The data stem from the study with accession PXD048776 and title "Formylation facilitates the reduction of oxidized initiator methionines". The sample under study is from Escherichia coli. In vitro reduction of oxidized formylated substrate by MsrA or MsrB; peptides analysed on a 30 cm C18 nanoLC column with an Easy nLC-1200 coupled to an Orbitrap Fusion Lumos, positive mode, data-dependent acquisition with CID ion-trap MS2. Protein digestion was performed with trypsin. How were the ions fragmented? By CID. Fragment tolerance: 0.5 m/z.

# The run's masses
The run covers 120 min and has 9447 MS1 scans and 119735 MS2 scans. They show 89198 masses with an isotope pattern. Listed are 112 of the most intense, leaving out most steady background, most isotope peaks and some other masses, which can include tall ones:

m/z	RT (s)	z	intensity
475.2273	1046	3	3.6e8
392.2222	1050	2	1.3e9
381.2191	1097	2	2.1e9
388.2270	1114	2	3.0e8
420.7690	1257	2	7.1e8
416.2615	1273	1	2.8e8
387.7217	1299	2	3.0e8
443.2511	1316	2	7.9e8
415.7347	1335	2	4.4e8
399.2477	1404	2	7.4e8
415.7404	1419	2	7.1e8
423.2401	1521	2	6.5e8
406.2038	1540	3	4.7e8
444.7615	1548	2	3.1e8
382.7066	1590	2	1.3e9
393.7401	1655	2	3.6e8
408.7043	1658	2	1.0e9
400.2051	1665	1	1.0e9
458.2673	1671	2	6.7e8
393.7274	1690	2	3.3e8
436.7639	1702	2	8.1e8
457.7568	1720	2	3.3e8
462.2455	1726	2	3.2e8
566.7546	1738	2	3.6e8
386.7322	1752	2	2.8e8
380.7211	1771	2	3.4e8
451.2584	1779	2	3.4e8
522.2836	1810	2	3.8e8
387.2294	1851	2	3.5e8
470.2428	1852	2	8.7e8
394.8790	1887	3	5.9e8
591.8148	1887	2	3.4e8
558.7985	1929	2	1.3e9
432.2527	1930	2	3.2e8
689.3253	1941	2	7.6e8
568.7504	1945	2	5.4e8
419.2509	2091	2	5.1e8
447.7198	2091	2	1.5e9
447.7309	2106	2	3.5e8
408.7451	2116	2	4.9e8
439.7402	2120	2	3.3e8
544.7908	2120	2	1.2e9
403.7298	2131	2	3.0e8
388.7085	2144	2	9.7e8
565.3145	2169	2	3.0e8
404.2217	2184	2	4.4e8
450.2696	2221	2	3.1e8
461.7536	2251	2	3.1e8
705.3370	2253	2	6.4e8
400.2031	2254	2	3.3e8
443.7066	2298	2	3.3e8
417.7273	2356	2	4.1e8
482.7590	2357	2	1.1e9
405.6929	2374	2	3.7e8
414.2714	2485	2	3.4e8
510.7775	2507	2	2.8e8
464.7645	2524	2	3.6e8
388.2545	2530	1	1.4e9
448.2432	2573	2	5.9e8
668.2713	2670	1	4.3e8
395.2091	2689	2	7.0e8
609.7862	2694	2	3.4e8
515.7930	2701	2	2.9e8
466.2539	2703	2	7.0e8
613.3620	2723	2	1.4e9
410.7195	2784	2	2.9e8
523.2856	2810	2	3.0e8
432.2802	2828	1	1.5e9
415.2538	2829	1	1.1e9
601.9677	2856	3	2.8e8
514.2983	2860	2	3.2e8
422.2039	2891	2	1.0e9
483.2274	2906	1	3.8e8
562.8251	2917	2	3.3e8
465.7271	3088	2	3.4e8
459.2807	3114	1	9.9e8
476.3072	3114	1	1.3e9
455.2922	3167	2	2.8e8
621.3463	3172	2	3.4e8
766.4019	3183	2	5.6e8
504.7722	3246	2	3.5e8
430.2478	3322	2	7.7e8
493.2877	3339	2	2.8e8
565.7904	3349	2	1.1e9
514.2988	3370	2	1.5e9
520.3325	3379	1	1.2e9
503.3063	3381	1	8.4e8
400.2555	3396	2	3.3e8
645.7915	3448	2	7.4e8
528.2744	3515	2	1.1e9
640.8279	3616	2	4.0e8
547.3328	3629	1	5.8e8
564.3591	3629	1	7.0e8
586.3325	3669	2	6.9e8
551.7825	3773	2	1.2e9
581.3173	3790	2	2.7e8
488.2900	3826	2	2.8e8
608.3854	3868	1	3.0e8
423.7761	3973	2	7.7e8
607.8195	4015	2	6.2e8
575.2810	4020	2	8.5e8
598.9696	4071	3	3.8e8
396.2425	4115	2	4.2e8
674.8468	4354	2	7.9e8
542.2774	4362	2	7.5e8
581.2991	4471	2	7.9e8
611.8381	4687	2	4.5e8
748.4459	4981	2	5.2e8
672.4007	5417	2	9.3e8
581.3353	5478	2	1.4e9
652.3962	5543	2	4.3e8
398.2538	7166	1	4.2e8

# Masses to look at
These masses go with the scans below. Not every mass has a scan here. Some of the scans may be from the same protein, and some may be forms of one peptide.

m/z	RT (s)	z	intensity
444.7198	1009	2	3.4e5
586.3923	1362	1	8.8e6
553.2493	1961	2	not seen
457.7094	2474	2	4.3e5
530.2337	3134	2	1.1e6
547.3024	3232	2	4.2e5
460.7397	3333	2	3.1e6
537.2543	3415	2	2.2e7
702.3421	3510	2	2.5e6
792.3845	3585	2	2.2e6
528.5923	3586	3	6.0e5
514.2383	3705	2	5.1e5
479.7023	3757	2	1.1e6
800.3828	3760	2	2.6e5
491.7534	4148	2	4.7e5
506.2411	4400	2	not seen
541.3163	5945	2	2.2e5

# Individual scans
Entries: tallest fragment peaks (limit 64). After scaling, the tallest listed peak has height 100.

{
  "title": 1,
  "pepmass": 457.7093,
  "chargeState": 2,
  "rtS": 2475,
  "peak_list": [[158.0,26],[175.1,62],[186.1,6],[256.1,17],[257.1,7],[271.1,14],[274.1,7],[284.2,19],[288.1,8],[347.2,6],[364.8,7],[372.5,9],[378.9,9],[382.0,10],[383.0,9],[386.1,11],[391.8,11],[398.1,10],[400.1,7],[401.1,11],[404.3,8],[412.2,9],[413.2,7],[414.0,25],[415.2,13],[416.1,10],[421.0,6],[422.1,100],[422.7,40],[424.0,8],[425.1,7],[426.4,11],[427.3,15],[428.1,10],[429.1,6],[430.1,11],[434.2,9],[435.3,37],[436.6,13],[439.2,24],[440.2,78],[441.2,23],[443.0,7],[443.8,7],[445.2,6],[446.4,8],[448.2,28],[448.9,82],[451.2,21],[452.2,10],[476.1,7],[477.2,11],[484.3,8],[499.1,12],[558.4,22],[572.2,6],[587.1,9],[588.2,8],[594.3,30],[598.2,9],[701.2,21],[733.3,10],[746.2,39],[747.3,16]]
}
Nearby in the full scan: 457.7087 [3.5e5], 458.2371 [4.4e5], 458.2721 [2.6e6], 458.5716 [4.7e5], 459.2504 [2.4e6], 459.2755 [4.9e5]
Peak annotations: y7²⁺ 422.1, y3-H2O 439.2, b5-H2O or y3-NH3 440.2, precursor-H2O²⁺ 448.9, y4 558.4, y6 746.2, y6+i 747.3
Possible identities: {"APGMTM[Dioxidation]FK": 0.35}
Protein: Cytochrome bo(3) ubiquinol oxidase subunit 1 (cyoB, P0ABJ0), if the peptide is right

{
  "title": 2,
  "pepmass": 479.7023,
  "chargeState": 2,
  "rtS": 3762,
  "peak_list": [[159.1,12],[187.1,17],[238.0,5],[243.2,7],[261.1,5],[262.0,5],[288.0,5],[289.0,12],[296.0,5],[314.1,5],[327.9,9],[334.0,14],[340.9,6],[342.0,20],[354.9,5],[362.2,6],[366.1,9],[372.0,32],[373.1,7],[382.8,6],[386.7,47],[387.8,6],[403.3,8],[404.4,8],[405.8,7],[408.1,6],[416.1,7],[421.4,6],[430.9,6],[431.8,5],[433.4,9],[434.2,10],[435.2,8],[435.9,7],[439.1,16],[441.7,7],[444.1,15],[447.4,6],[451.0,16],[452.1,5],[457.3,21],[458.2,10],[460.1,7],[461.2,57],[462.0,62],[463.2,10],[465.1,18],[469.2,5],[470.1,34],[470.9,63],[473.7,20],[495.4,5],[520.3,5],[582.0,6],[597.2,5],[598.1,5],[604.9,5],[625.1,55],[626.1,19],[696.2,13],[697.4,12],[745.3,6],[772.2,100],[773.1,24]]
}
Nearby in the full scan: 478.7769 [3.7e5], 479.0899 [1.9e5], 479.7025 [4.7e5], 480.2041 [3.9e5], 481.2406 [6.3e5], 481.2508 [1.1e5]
Peak annotations: b2 187.1, b3 334.0, y5²⁺ 386.7, y3 439.1, precursor-H2O²⁺ 470.9, y4 625.1, y4+i 626.1, y5 772.2, y5+i 773.1
Possible identities: {"DAFWEM[Dioxidation]K": 0.85}
Protein: Cytochrome bo(3) ubiquinol oxidase subunit 1 (cyoB, P0ABJ0)

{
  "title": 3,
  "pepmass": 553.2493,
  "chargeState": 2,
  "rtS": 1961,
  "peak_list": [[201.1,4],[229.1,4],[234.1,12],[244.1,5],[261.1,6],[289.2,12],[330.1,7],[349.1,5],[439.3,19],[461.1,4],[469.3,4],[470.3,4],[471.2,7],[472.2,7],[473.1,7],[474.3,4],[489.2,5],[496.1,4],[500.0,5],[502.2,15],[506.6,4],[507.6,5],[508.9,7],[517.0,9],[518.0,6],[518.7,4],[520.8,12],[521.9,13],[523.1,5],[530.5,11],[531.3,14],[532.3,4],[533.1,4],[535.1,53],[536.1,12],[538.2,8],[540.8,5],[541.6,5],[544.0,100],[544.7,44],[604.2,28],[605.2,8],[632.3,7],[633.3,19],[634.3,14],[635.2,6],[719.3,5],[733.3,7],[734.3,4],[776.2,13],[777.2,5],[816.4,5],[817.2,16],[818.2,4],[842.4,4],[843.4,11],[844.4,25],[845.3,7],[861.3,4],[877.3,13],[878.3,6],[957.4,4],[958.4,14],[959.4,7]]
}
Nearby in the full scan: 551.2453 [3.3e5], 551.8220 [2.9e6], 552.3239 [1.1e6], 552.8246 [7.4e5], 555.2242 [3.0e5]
Peak annotations: a2 201.1, b2 229.1, y3 289.2, b3 330.1, y8²⁺ 439.3, y4-H2O 489.2, b5 502.2, precursor-H2O²⁺ 544.0, y5 604.2, y5+i 605.2, y6 719.3, y7 776.2, y7+i 777.2, b7 817.2, b7+i 818.2, y8 877.3, y8+i 878.3
Possible identities: {"DLTGDPW[Dioxidation]GGR": 0.90}
Protein: Cytochrome bo(3) ubiquinol oxidase subunit 1 (cyoB, P0ABJ0)

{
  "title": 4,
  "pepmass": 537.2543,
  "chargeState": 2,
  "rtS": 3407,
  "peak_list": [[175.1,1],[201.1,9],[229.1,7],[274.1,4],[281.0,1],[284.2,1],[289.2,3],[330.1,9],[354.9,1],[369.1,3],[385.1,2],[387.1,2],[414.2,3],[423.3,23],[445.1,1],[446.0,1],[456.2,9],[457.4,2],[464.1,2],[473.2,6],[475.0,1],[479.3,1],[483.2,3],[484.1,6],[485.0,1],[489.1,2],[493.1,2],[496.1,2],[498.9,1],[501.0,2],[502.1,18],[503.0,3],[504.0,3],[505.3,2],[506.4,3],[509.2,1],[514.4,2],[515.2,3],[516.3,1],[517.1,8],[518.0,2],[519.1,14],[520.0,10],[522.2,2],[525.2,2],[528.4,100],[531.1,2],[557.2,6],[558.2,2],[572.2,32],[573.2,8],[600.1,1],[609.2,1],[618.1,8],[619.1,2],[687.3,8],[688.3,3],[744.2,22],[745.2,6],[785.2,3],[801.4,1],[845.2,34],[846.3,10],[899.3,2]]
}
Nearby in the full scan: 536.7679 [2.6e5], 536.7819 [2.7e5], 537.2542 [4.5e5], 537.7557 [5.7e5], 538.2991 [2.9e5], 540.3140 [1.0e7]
Compared with scan 3, this peptide measures about 31.99 Da lighter. The peaks in common include scan 3's b2, b3, b5 and y3. Moved by the same mass: that scan's b7 to 785.2, y5 to 572.2, y6 to 687.3, y7 to 744.2, y8 to 845.2.
Peak annotations: a2 201.1, b2 229.1, y3 289.2, b3 330.1, b4-H2O 369.1, y8²⁺ 423.3, b5-H2O 484.1, b5-H2O+i 485.0, b5 502.1, b5+i 503.0, precursor-H2O²⁺ 528.4, y5 572.2, y5+i 573.2, y6 687.3, y6+i 688.3, y7 744.2, y7+i 745.2, b7 785.2, y8 845.2, y8+i 846.3
Possible identities: {"DLTGDPWGGR": 0.99}
Protein: Cytochrome bo(3) ubiquinol oxidase subunit 1 (cyoB, P0ABJ0)

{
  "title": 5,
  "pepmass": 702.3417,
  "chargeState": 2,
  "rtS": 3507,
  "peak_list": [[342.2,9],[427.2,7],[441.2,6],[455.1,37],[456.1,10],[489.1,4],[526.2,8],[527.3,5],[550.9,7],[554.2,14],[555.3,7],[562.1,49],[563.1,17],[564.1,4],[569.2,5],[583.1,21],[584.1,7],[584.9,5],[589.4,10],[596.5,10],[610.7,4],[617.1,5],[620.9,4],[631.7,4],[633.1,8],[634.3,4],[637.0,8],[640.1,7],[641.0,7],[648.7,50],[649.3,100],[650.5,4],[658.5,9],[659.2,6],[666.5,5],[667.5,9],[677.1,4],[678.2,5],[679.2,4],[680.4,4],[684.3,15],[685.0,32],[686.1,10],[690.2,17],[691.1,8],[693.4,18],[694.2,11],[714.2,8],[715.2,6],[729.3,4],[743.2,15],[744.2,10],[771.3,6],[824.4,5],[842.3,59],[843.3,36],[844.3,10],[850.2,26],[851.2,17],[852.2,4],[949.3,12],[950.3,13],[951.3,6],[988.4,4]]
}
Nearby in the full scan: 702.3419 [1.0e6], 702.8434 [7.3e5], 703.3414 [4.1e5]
Peak annotations: b3 342.2, a4 427.2, b4 455.1, b4+i 456.1, a5 526.2, b5 554.2, b5+i 555.3, y4 562.1, y4+i 563.1, y10²⁺ 589.4, y5 633.1, y5+i 634.3, y6 690.2, y6+i 691.1, precursor-H2O²⁺ 693.4, b6 714.2, b7 771.3, b8 842.3, b8+i 843.3, y7 850.2, y7+i 851.2, y8 949.3
Possible identities: {"LLDIVC[Carbamidomethyl]GAP[Oxidation]NC[Carbamidomethyl]R": 0.70}
Protein: Phenylalanine--tRNA ligase beta subunit (pheT, P07395), if the peptide is right

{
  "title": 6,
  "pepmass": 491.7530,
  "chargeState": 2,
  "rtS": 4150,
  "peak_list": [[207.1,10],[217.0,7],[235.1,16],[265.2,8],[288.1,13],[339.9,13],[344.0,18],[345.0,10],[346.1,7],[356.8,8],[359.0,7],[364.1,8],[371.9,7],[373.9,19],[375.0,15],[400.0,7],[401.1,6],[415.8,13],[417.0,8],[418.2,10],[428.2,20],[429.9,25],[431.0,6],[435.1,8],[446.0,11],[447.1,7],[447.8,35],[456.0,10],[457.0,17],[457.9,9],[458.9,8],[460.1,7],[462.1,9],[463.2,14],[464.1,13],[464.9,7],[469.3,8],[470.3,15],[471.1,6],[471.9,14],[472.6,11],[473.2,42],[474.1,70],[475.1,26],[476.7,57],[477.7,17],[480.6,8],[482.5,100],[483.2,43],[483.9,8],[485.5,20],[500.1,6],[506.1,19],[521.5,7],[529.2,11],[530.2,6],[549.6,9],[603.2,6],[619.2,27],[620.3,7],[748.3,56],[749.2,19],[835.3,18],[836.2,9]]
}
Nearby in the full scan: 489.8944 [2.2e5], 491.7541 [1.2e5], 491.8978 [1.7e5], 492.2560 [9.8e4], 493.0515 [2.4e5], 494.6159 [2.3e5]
Peak annotations: a2 207.1, b2-H2O 217.0, b2 235.1, y2 288.1, b3 364.1, y6²⁺ 418.2, precursor-H2O²⁺ 482.5, y3 506.1, y4 619.2, y4+i 620.3, y5 748.3, y5+i 749.2, y6 835.3, y6+i 836.2
Possible identities: {"FSELW[Dioxidation]LR": 0.85}
Protein: Phenylalanine--tRNA ligase beta subunit (pheT, P07395)

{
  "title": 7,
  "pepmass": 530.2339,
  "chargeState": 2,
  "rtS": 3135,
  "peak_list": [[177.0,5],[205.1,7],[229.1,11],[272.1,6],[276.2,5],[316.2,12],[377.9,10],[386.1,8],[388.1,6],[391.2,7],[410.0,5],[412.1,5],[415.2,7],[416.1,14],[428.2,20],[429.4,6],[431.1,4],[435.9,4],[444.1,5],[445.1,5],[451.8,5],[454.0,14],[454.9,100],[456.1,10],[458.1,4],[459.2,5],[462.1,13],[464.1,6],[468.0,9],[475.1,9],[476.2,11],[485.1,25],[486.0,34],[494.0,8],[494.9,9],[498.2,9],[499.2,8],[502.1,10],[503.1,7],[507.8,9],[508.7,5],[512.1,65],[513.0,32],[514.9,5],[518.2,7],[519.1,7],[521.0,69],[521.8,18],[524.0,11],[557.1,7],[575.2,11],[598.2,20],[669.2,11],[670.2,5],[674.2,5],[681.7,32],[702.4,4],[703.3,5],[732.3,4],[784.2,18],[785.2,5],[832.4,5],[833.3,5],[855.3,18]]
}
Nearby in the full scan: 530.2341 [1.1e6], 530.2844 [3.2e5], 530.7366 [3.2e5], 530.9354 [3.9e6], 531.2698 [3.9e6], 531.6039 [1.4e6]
Peak annotations: a2 177.0, b2 205.1, b3 276.2, b4 391.2, y7²⁺ 428.2, b5-H2O 444.1, b5 462.1, y3-NH3 468.0, y3 485.1, y8²⁺ 502.1, precursor-H2O²⁺ 521.0, b6-H2O 557.1, b6 575.2, y4 598.2, y5 669.2, y5+i 670.2, y6 784.2, y6+i 785.2, y7 855.3
Possible identities: {"GFADAIM[Dioxidation]M[Oxidation]R": 0.90}
Protein: Cytochrome bo(3) ubiquinol oxidase subunit 1 (cyoB, P0ABJ0)

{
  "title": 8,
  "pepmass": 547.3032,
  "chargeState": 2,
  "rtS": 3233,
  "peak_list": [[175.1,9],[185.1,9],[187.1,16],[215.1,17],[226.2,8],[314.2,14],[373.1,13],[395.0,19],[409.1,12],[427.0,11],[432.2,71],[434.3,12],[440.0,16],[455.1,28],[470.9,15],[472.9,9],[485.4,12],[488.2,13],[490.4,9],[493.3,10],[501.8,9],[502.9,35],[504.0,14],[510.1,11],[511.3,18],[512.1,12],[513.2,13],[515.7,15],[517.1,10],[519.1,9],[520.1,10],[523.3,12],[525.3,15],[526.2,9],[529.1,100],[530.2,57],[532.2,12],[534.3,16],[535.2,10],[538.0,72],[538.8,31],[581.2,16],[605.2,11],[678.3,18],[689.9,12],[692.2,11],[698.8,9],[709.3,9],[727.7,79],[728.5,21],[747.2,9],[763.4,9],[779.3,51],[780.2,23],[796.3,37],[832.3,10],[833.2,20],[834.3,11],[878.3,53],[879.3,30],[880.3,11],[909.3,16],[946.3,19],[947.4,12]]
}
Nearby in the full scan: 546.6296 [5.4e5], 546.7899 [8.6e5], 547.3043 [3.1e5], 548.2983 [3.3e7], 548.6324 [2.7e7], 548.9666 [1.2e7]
Peak annotations: y1 175.1, b2 185.1, y3 409.1, y4 510.1, b5 513.2, precursor-H2O²⁺ 538.0, y5 581.2, y6 709.3, y7 796.3, b8 832.3, y8 909.3
Possible identities: {"LAISQATFSR": 0.99}
Protein: Toxin YjjJ (yjjJ, P39410)

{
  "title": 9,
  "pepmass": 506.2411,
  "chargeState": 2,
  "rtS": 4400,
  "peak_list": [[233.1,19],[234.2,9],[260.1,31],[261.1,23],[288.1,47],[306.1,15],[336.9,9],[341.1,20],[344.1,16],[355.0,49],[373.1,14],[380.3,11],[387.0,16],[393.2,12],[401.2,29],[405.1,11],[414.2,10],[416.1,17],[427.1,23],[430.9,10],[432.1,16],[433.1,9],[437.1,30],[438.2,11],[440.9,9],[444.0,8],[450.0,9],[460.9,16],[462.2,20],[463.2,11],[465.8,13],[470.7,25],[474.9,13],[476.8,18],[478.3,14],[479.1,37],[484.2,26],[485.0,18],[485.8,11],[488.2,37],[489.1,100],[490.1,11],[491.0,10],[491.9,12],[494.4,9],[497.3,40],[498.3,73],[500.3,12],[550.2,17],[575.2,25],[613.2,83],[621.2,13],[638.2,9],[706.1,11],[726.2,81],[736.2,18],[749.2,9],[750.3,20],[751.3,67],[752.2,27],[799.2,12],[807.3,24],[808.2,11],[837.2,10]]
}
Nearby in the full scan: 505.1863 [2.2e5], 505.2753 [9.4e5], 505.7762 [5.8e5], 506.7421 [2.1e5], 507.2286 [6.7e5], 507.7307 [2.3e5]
Compared with scan 7, the neutral mass is about 47.99 Da lighter. Recurring here: that scan's b6. Moved by the same mass: scan 7's y3 to 437.1, y4 to 550.2, y5 to 621.2, y6 to 736.2, y7 to 807.3.
Peak annotations: y2-H2O 288.1, y2 306.1, b4-H2O 373.1, y3 437.1, y3+i 438.2, precursor-H2O²⁺ 497.3, y4 550.2, b6 575.2, y5 621.2, y6 736.2, y7 807.3, y7+i 808.2, b8 837.2
Possible identities: {"GFADAIMMR": 0.90}
Protein: Cytochrome bo(3) ubiquinol oxidase subunit 1 (cyoB, P0ABJ0)

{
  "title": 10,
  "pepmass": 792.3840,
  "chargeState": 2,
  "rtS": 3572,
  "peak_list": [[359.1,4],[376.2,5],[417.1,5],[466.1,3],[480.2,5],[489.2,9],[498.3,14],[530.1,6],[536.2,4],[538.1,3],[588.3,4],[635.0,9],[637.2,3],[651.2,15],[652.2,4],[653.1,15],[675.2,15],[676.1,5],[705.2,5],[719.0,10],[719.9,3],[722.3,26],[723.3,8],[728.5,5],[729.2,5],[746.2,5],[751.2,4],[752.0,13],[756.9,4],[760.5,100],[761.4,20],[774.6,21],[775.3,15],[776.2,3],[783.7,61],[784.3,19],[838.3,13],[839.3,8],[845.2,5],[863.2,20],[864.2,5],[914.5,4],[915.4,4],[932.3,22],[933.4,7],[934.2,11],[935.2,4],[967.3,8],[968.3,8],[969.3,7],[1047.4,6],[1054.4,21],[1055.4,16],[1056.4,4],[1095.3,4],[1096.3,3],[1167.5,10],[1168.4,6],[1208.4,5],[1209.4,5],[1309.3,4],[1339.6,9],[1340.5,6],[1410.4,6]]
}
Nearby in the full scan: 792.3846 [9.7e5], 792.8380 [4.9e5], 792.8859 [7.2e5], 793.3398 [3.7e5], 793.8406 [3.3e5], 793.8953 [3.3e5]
Peak annotations: y3-NH3 359.1, y3 376.2, b4 417.1, y4 489.2, b5 530.1, y5 588.3, y6 675.2, y6+i 676.1, y13²⁺ 719.0, b7 746.2, precursor-H2O²⁺ 783.7, y7 838.3, y7+i 839.3, y8 967.3, a9 968.3, y9 1054.4, y9+i 1055.4, b10 1095.3, y10 1167.5, y10+i 1168.4, b11 1208.4, y12 1339.6, y12+i 1340.5
Possible identities: {"M[Oxidation]PGDLSEYSVIQTK": 0.99}
Protein: UTP--glucose-1-phosphate uridylyltransferase (galF, P0AAB7)

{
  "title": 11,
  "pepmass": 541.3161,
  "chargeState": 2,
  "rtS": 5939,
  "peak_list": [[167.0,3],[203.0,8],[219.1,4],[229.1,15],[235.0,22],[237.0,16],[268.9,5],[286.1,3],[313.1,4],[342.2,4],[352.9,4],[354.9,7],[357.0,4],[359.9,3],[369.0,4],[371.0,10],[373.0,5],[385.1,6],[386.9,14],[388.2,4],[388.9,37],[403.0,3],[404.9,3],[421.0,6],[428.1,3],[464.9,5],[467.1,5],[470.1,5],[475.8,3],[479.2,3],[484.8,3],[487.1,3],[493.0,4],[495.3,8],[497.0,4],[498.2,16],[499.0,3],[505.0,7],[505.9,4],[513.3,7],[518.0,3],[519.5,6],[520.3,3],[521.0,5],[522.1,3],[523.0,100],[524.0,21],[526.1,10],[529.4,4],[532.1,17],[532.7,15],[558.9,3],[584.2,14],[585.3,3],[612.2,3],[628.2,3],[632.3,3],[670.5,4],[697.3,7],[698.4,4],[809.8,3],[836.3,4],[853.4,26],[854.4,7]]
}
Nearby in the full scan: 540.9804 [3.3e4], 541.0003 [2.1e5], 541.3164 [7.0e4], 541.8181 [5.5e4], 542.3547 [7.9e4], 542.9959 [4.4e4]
Peak annotations: y2 229.1, b3 286.1, y3 342.2, b4 385.1, b5 498.2, b5+i 499.0, precursor-H2O²⁺ 532.1, y5 584.2, y5+i 585.3, b6 612.2, y6 697.3, y6+i 698.4, b8-NH3 836.3, b8 853.4, b8+i 854.4
Possible identities: {"DVAVLNQLPL": 0.99}
Protein: Phenylalanine--tRNA ligase beta subunit (pheT, P07395)

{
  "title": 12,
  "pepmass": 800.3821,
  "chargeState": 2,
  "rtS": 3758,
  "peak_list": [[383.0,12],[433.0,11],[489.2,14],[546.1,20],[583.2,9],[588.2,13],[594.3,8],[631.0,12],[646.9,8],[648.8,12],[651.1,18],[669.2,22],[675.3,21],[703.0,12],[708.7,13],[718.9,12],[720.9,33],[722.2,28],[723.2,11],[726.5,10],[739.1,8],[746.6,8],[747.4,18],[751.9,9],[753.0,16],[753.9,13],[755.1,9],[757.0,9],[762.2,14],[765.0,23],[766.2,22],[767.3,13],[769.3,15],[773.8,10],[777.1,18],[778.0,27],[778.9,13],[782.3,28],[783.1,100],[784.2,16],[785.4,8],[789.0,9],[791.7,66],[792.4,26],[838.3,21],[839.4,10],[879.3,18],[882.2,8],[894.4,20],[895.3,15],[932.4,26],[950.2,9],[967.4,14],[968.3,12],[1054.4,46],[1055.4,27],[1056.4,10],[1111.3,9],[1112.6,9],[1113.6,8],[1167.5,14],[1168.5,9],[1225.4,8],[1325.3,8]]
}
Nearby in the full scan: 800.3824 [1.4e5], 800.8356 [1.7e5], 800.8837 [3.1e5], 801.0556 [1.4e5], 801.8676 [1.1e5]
Compared with scan 10, this peptide measures about 16.00 Da heavier. Recurring here: that scan's y4, y5, y6, y7, y8, y9, y10 and y13²⁺. Shifted by that mass: that scan's b4 to 433.0, b5 to 546.1, b7 to 762.2, b10 to 1111.3.
Peak annotations: b4 433.0, y4 489.2, b5 546.1, y5 588.2, y6 675.3, y13²⁺ 718.9, b7 762.2, precursor-H2O²⁺ 791.7, y7 838.3, y7+i 839.4, y8 967.4, y9 1054.4, y9+i 1055.4, b10 1111.3, y10 1167.5, y10+i 1168.5
Possible identities: {"M[Dioxidation]PGDLSEYSVIQTK": 0.90}
Protein: UTP--glucose-1-phosphate uridylyltransferase (galF, P0AAB7)

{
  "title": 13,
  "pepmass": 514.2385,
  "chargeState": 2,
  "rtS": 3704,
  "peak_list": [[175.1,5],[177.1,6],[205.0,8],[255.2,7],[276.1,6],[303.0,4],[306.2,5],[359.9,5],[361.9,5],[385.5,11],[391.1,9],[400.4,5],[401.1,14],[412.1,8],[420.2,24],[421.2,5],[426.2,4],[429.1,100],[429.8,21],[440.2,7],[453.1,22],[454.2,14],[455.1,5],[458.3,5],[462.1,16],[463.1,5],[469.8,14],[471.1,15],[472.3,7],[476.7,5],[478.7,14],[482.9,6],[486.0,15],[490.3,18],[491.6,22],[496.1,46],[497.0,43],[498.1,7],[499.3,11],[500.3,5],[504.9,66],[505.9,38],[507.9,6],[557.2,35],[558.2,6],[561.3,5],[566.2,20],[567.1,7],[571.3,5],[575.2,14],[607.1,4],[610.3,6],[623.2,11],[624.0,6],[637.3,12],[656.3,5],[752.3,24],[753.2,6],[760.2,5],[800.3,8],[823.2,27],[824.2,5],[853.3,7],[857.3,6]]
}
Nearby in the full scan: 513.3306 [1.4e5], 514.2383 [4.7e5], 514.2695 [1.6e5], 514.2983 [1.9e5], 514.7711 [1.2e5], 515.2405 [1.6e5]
Relative to scan 9, this peptide measures about 15.99 Da heavier. The peaks in common include scan 9's b6 and y2. Moved by the same mass: scan 9's b8 to 853.3, y3 to 453.1, y4 to 566.2, y5 to 637.3, y6 to 752.3.
Peak annotations: y1 175.1, a2 177.1, b2 205.0, b3 276.1, y2 306.2, b4 391.1, y7²⁺ 412.1, y3 453.1, b5 462.1, b5+i 463.1, precursor-H2O²⁺ 504.9, b6-H2O 557.2, b6-H2O+i 558.2, y4 566.2, y4+i 567.1, b6 575.2, y5 637.3, y6 752.3, y6+i 753.2, y7 823.2, y7+i 824.2, b8 853.3
Possible identities: {"GFADAIM[Oxidation]MR": 0.75, "GFADAIMM[Oxidation]R": 0.20}
The fragments leave the site open.
Protein: Cytochrome bo(3) ubiquinol oxidase subunit 1 (cyoB, P0ABJ0)

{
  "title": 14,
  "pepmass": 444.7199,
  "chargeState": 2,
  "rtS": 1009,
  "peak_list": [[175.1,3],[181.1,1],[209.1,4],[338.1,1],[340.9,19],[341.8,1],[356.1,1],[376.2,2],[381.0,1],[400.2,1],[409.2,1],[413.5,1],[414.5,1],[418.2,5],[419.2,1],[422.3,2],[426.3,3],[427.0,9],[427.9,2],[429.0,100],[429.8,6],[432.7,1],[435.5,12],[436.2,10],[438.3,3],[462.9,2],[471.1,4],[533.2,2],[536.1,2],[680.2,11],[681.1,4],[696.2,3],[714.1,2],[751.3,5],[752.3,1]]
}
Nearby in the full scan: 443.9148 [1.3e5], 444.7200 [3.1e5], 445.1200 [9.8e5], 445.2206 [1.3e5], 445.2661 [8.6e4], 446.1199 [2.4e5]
Peak annotations: y1 175.1, b2 209.1, y5²⁺ 340.9, y6²⁺ 376.2, y3 418.2, y3+i 419.2, precursor-H2O²⁺ 435.5, b4 471.1, y5 680.2, y5+i 681.1, b6-H2O 696.2, y6 751.3, y6+i 752.3
Possible identities: {"HAFDKDR": 0.99}
Protein: Phenylalanine--tRNA ligase beta subunit (pheT, P07395)

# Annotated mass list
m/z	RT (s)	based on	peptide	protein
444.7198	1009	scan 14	HAFDKDR	pheT
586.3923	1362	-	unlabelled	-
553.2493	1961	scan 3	DLTGDPW[Dioxidation]GGR	cyoB
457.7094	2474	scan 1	APGMTM[Dioxidation]FK (only a guess)	cyoB, if the peptide is right
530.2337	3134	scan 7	GFADAIM[Dioxidation]M[Oxidation]R	cyoB
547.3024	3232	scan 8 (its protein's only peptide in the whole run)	LAISQATFSR	yjjJ (rests on one peptide)
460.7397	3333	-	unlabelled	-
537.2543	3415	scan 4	DLTGDPWGGR	cyoB
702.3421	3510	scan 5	LLDIVC[Carbamidomethyl]GAP[Oxidation]NC[Carbamidomethyl]R (uncertain)	pheT, if the peptide is right
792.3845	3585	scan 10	M[Oxidation]PGDLSEYSVIQTK	galF
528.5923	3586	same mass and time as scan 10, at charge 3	M[Oxidation]PGDLSEYSVIQTK	galF
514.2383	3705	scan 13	GFADAIM[Oxidation]MR (site uncertain)	cyoB
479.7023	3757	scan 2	DAFWEM[Dioxidation]K	cyoB
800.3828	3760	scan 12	M[Dioxidation]PGDLSEYSVIQTK	galF
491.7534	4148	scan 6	FSELW[Dioxidation]LR	pheT
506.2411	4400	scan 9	GFADAIMMR	cyoB
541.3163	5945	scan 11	DVAVLNQLPL	pheT

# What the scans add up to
- Scans 2, 3, 4, 7, 9 and 13: 3 peptides of Cytochrome bo(3) ubiquinol oxidase subunit 1 (cyoB, P0ABJ0). These scans cover residues 72-80, 528-537 and 562-568 of its 663 residues. Scan 1 may belong here too.
- Scans 6, 11 and 14: 3 peptides of Phenylalanine--tRNA ligase beta subunit (pheT, P07395). These scans cover residues 3-9, 178-187 and 265-271 of its 795 residues. Scan 5 may belong here too.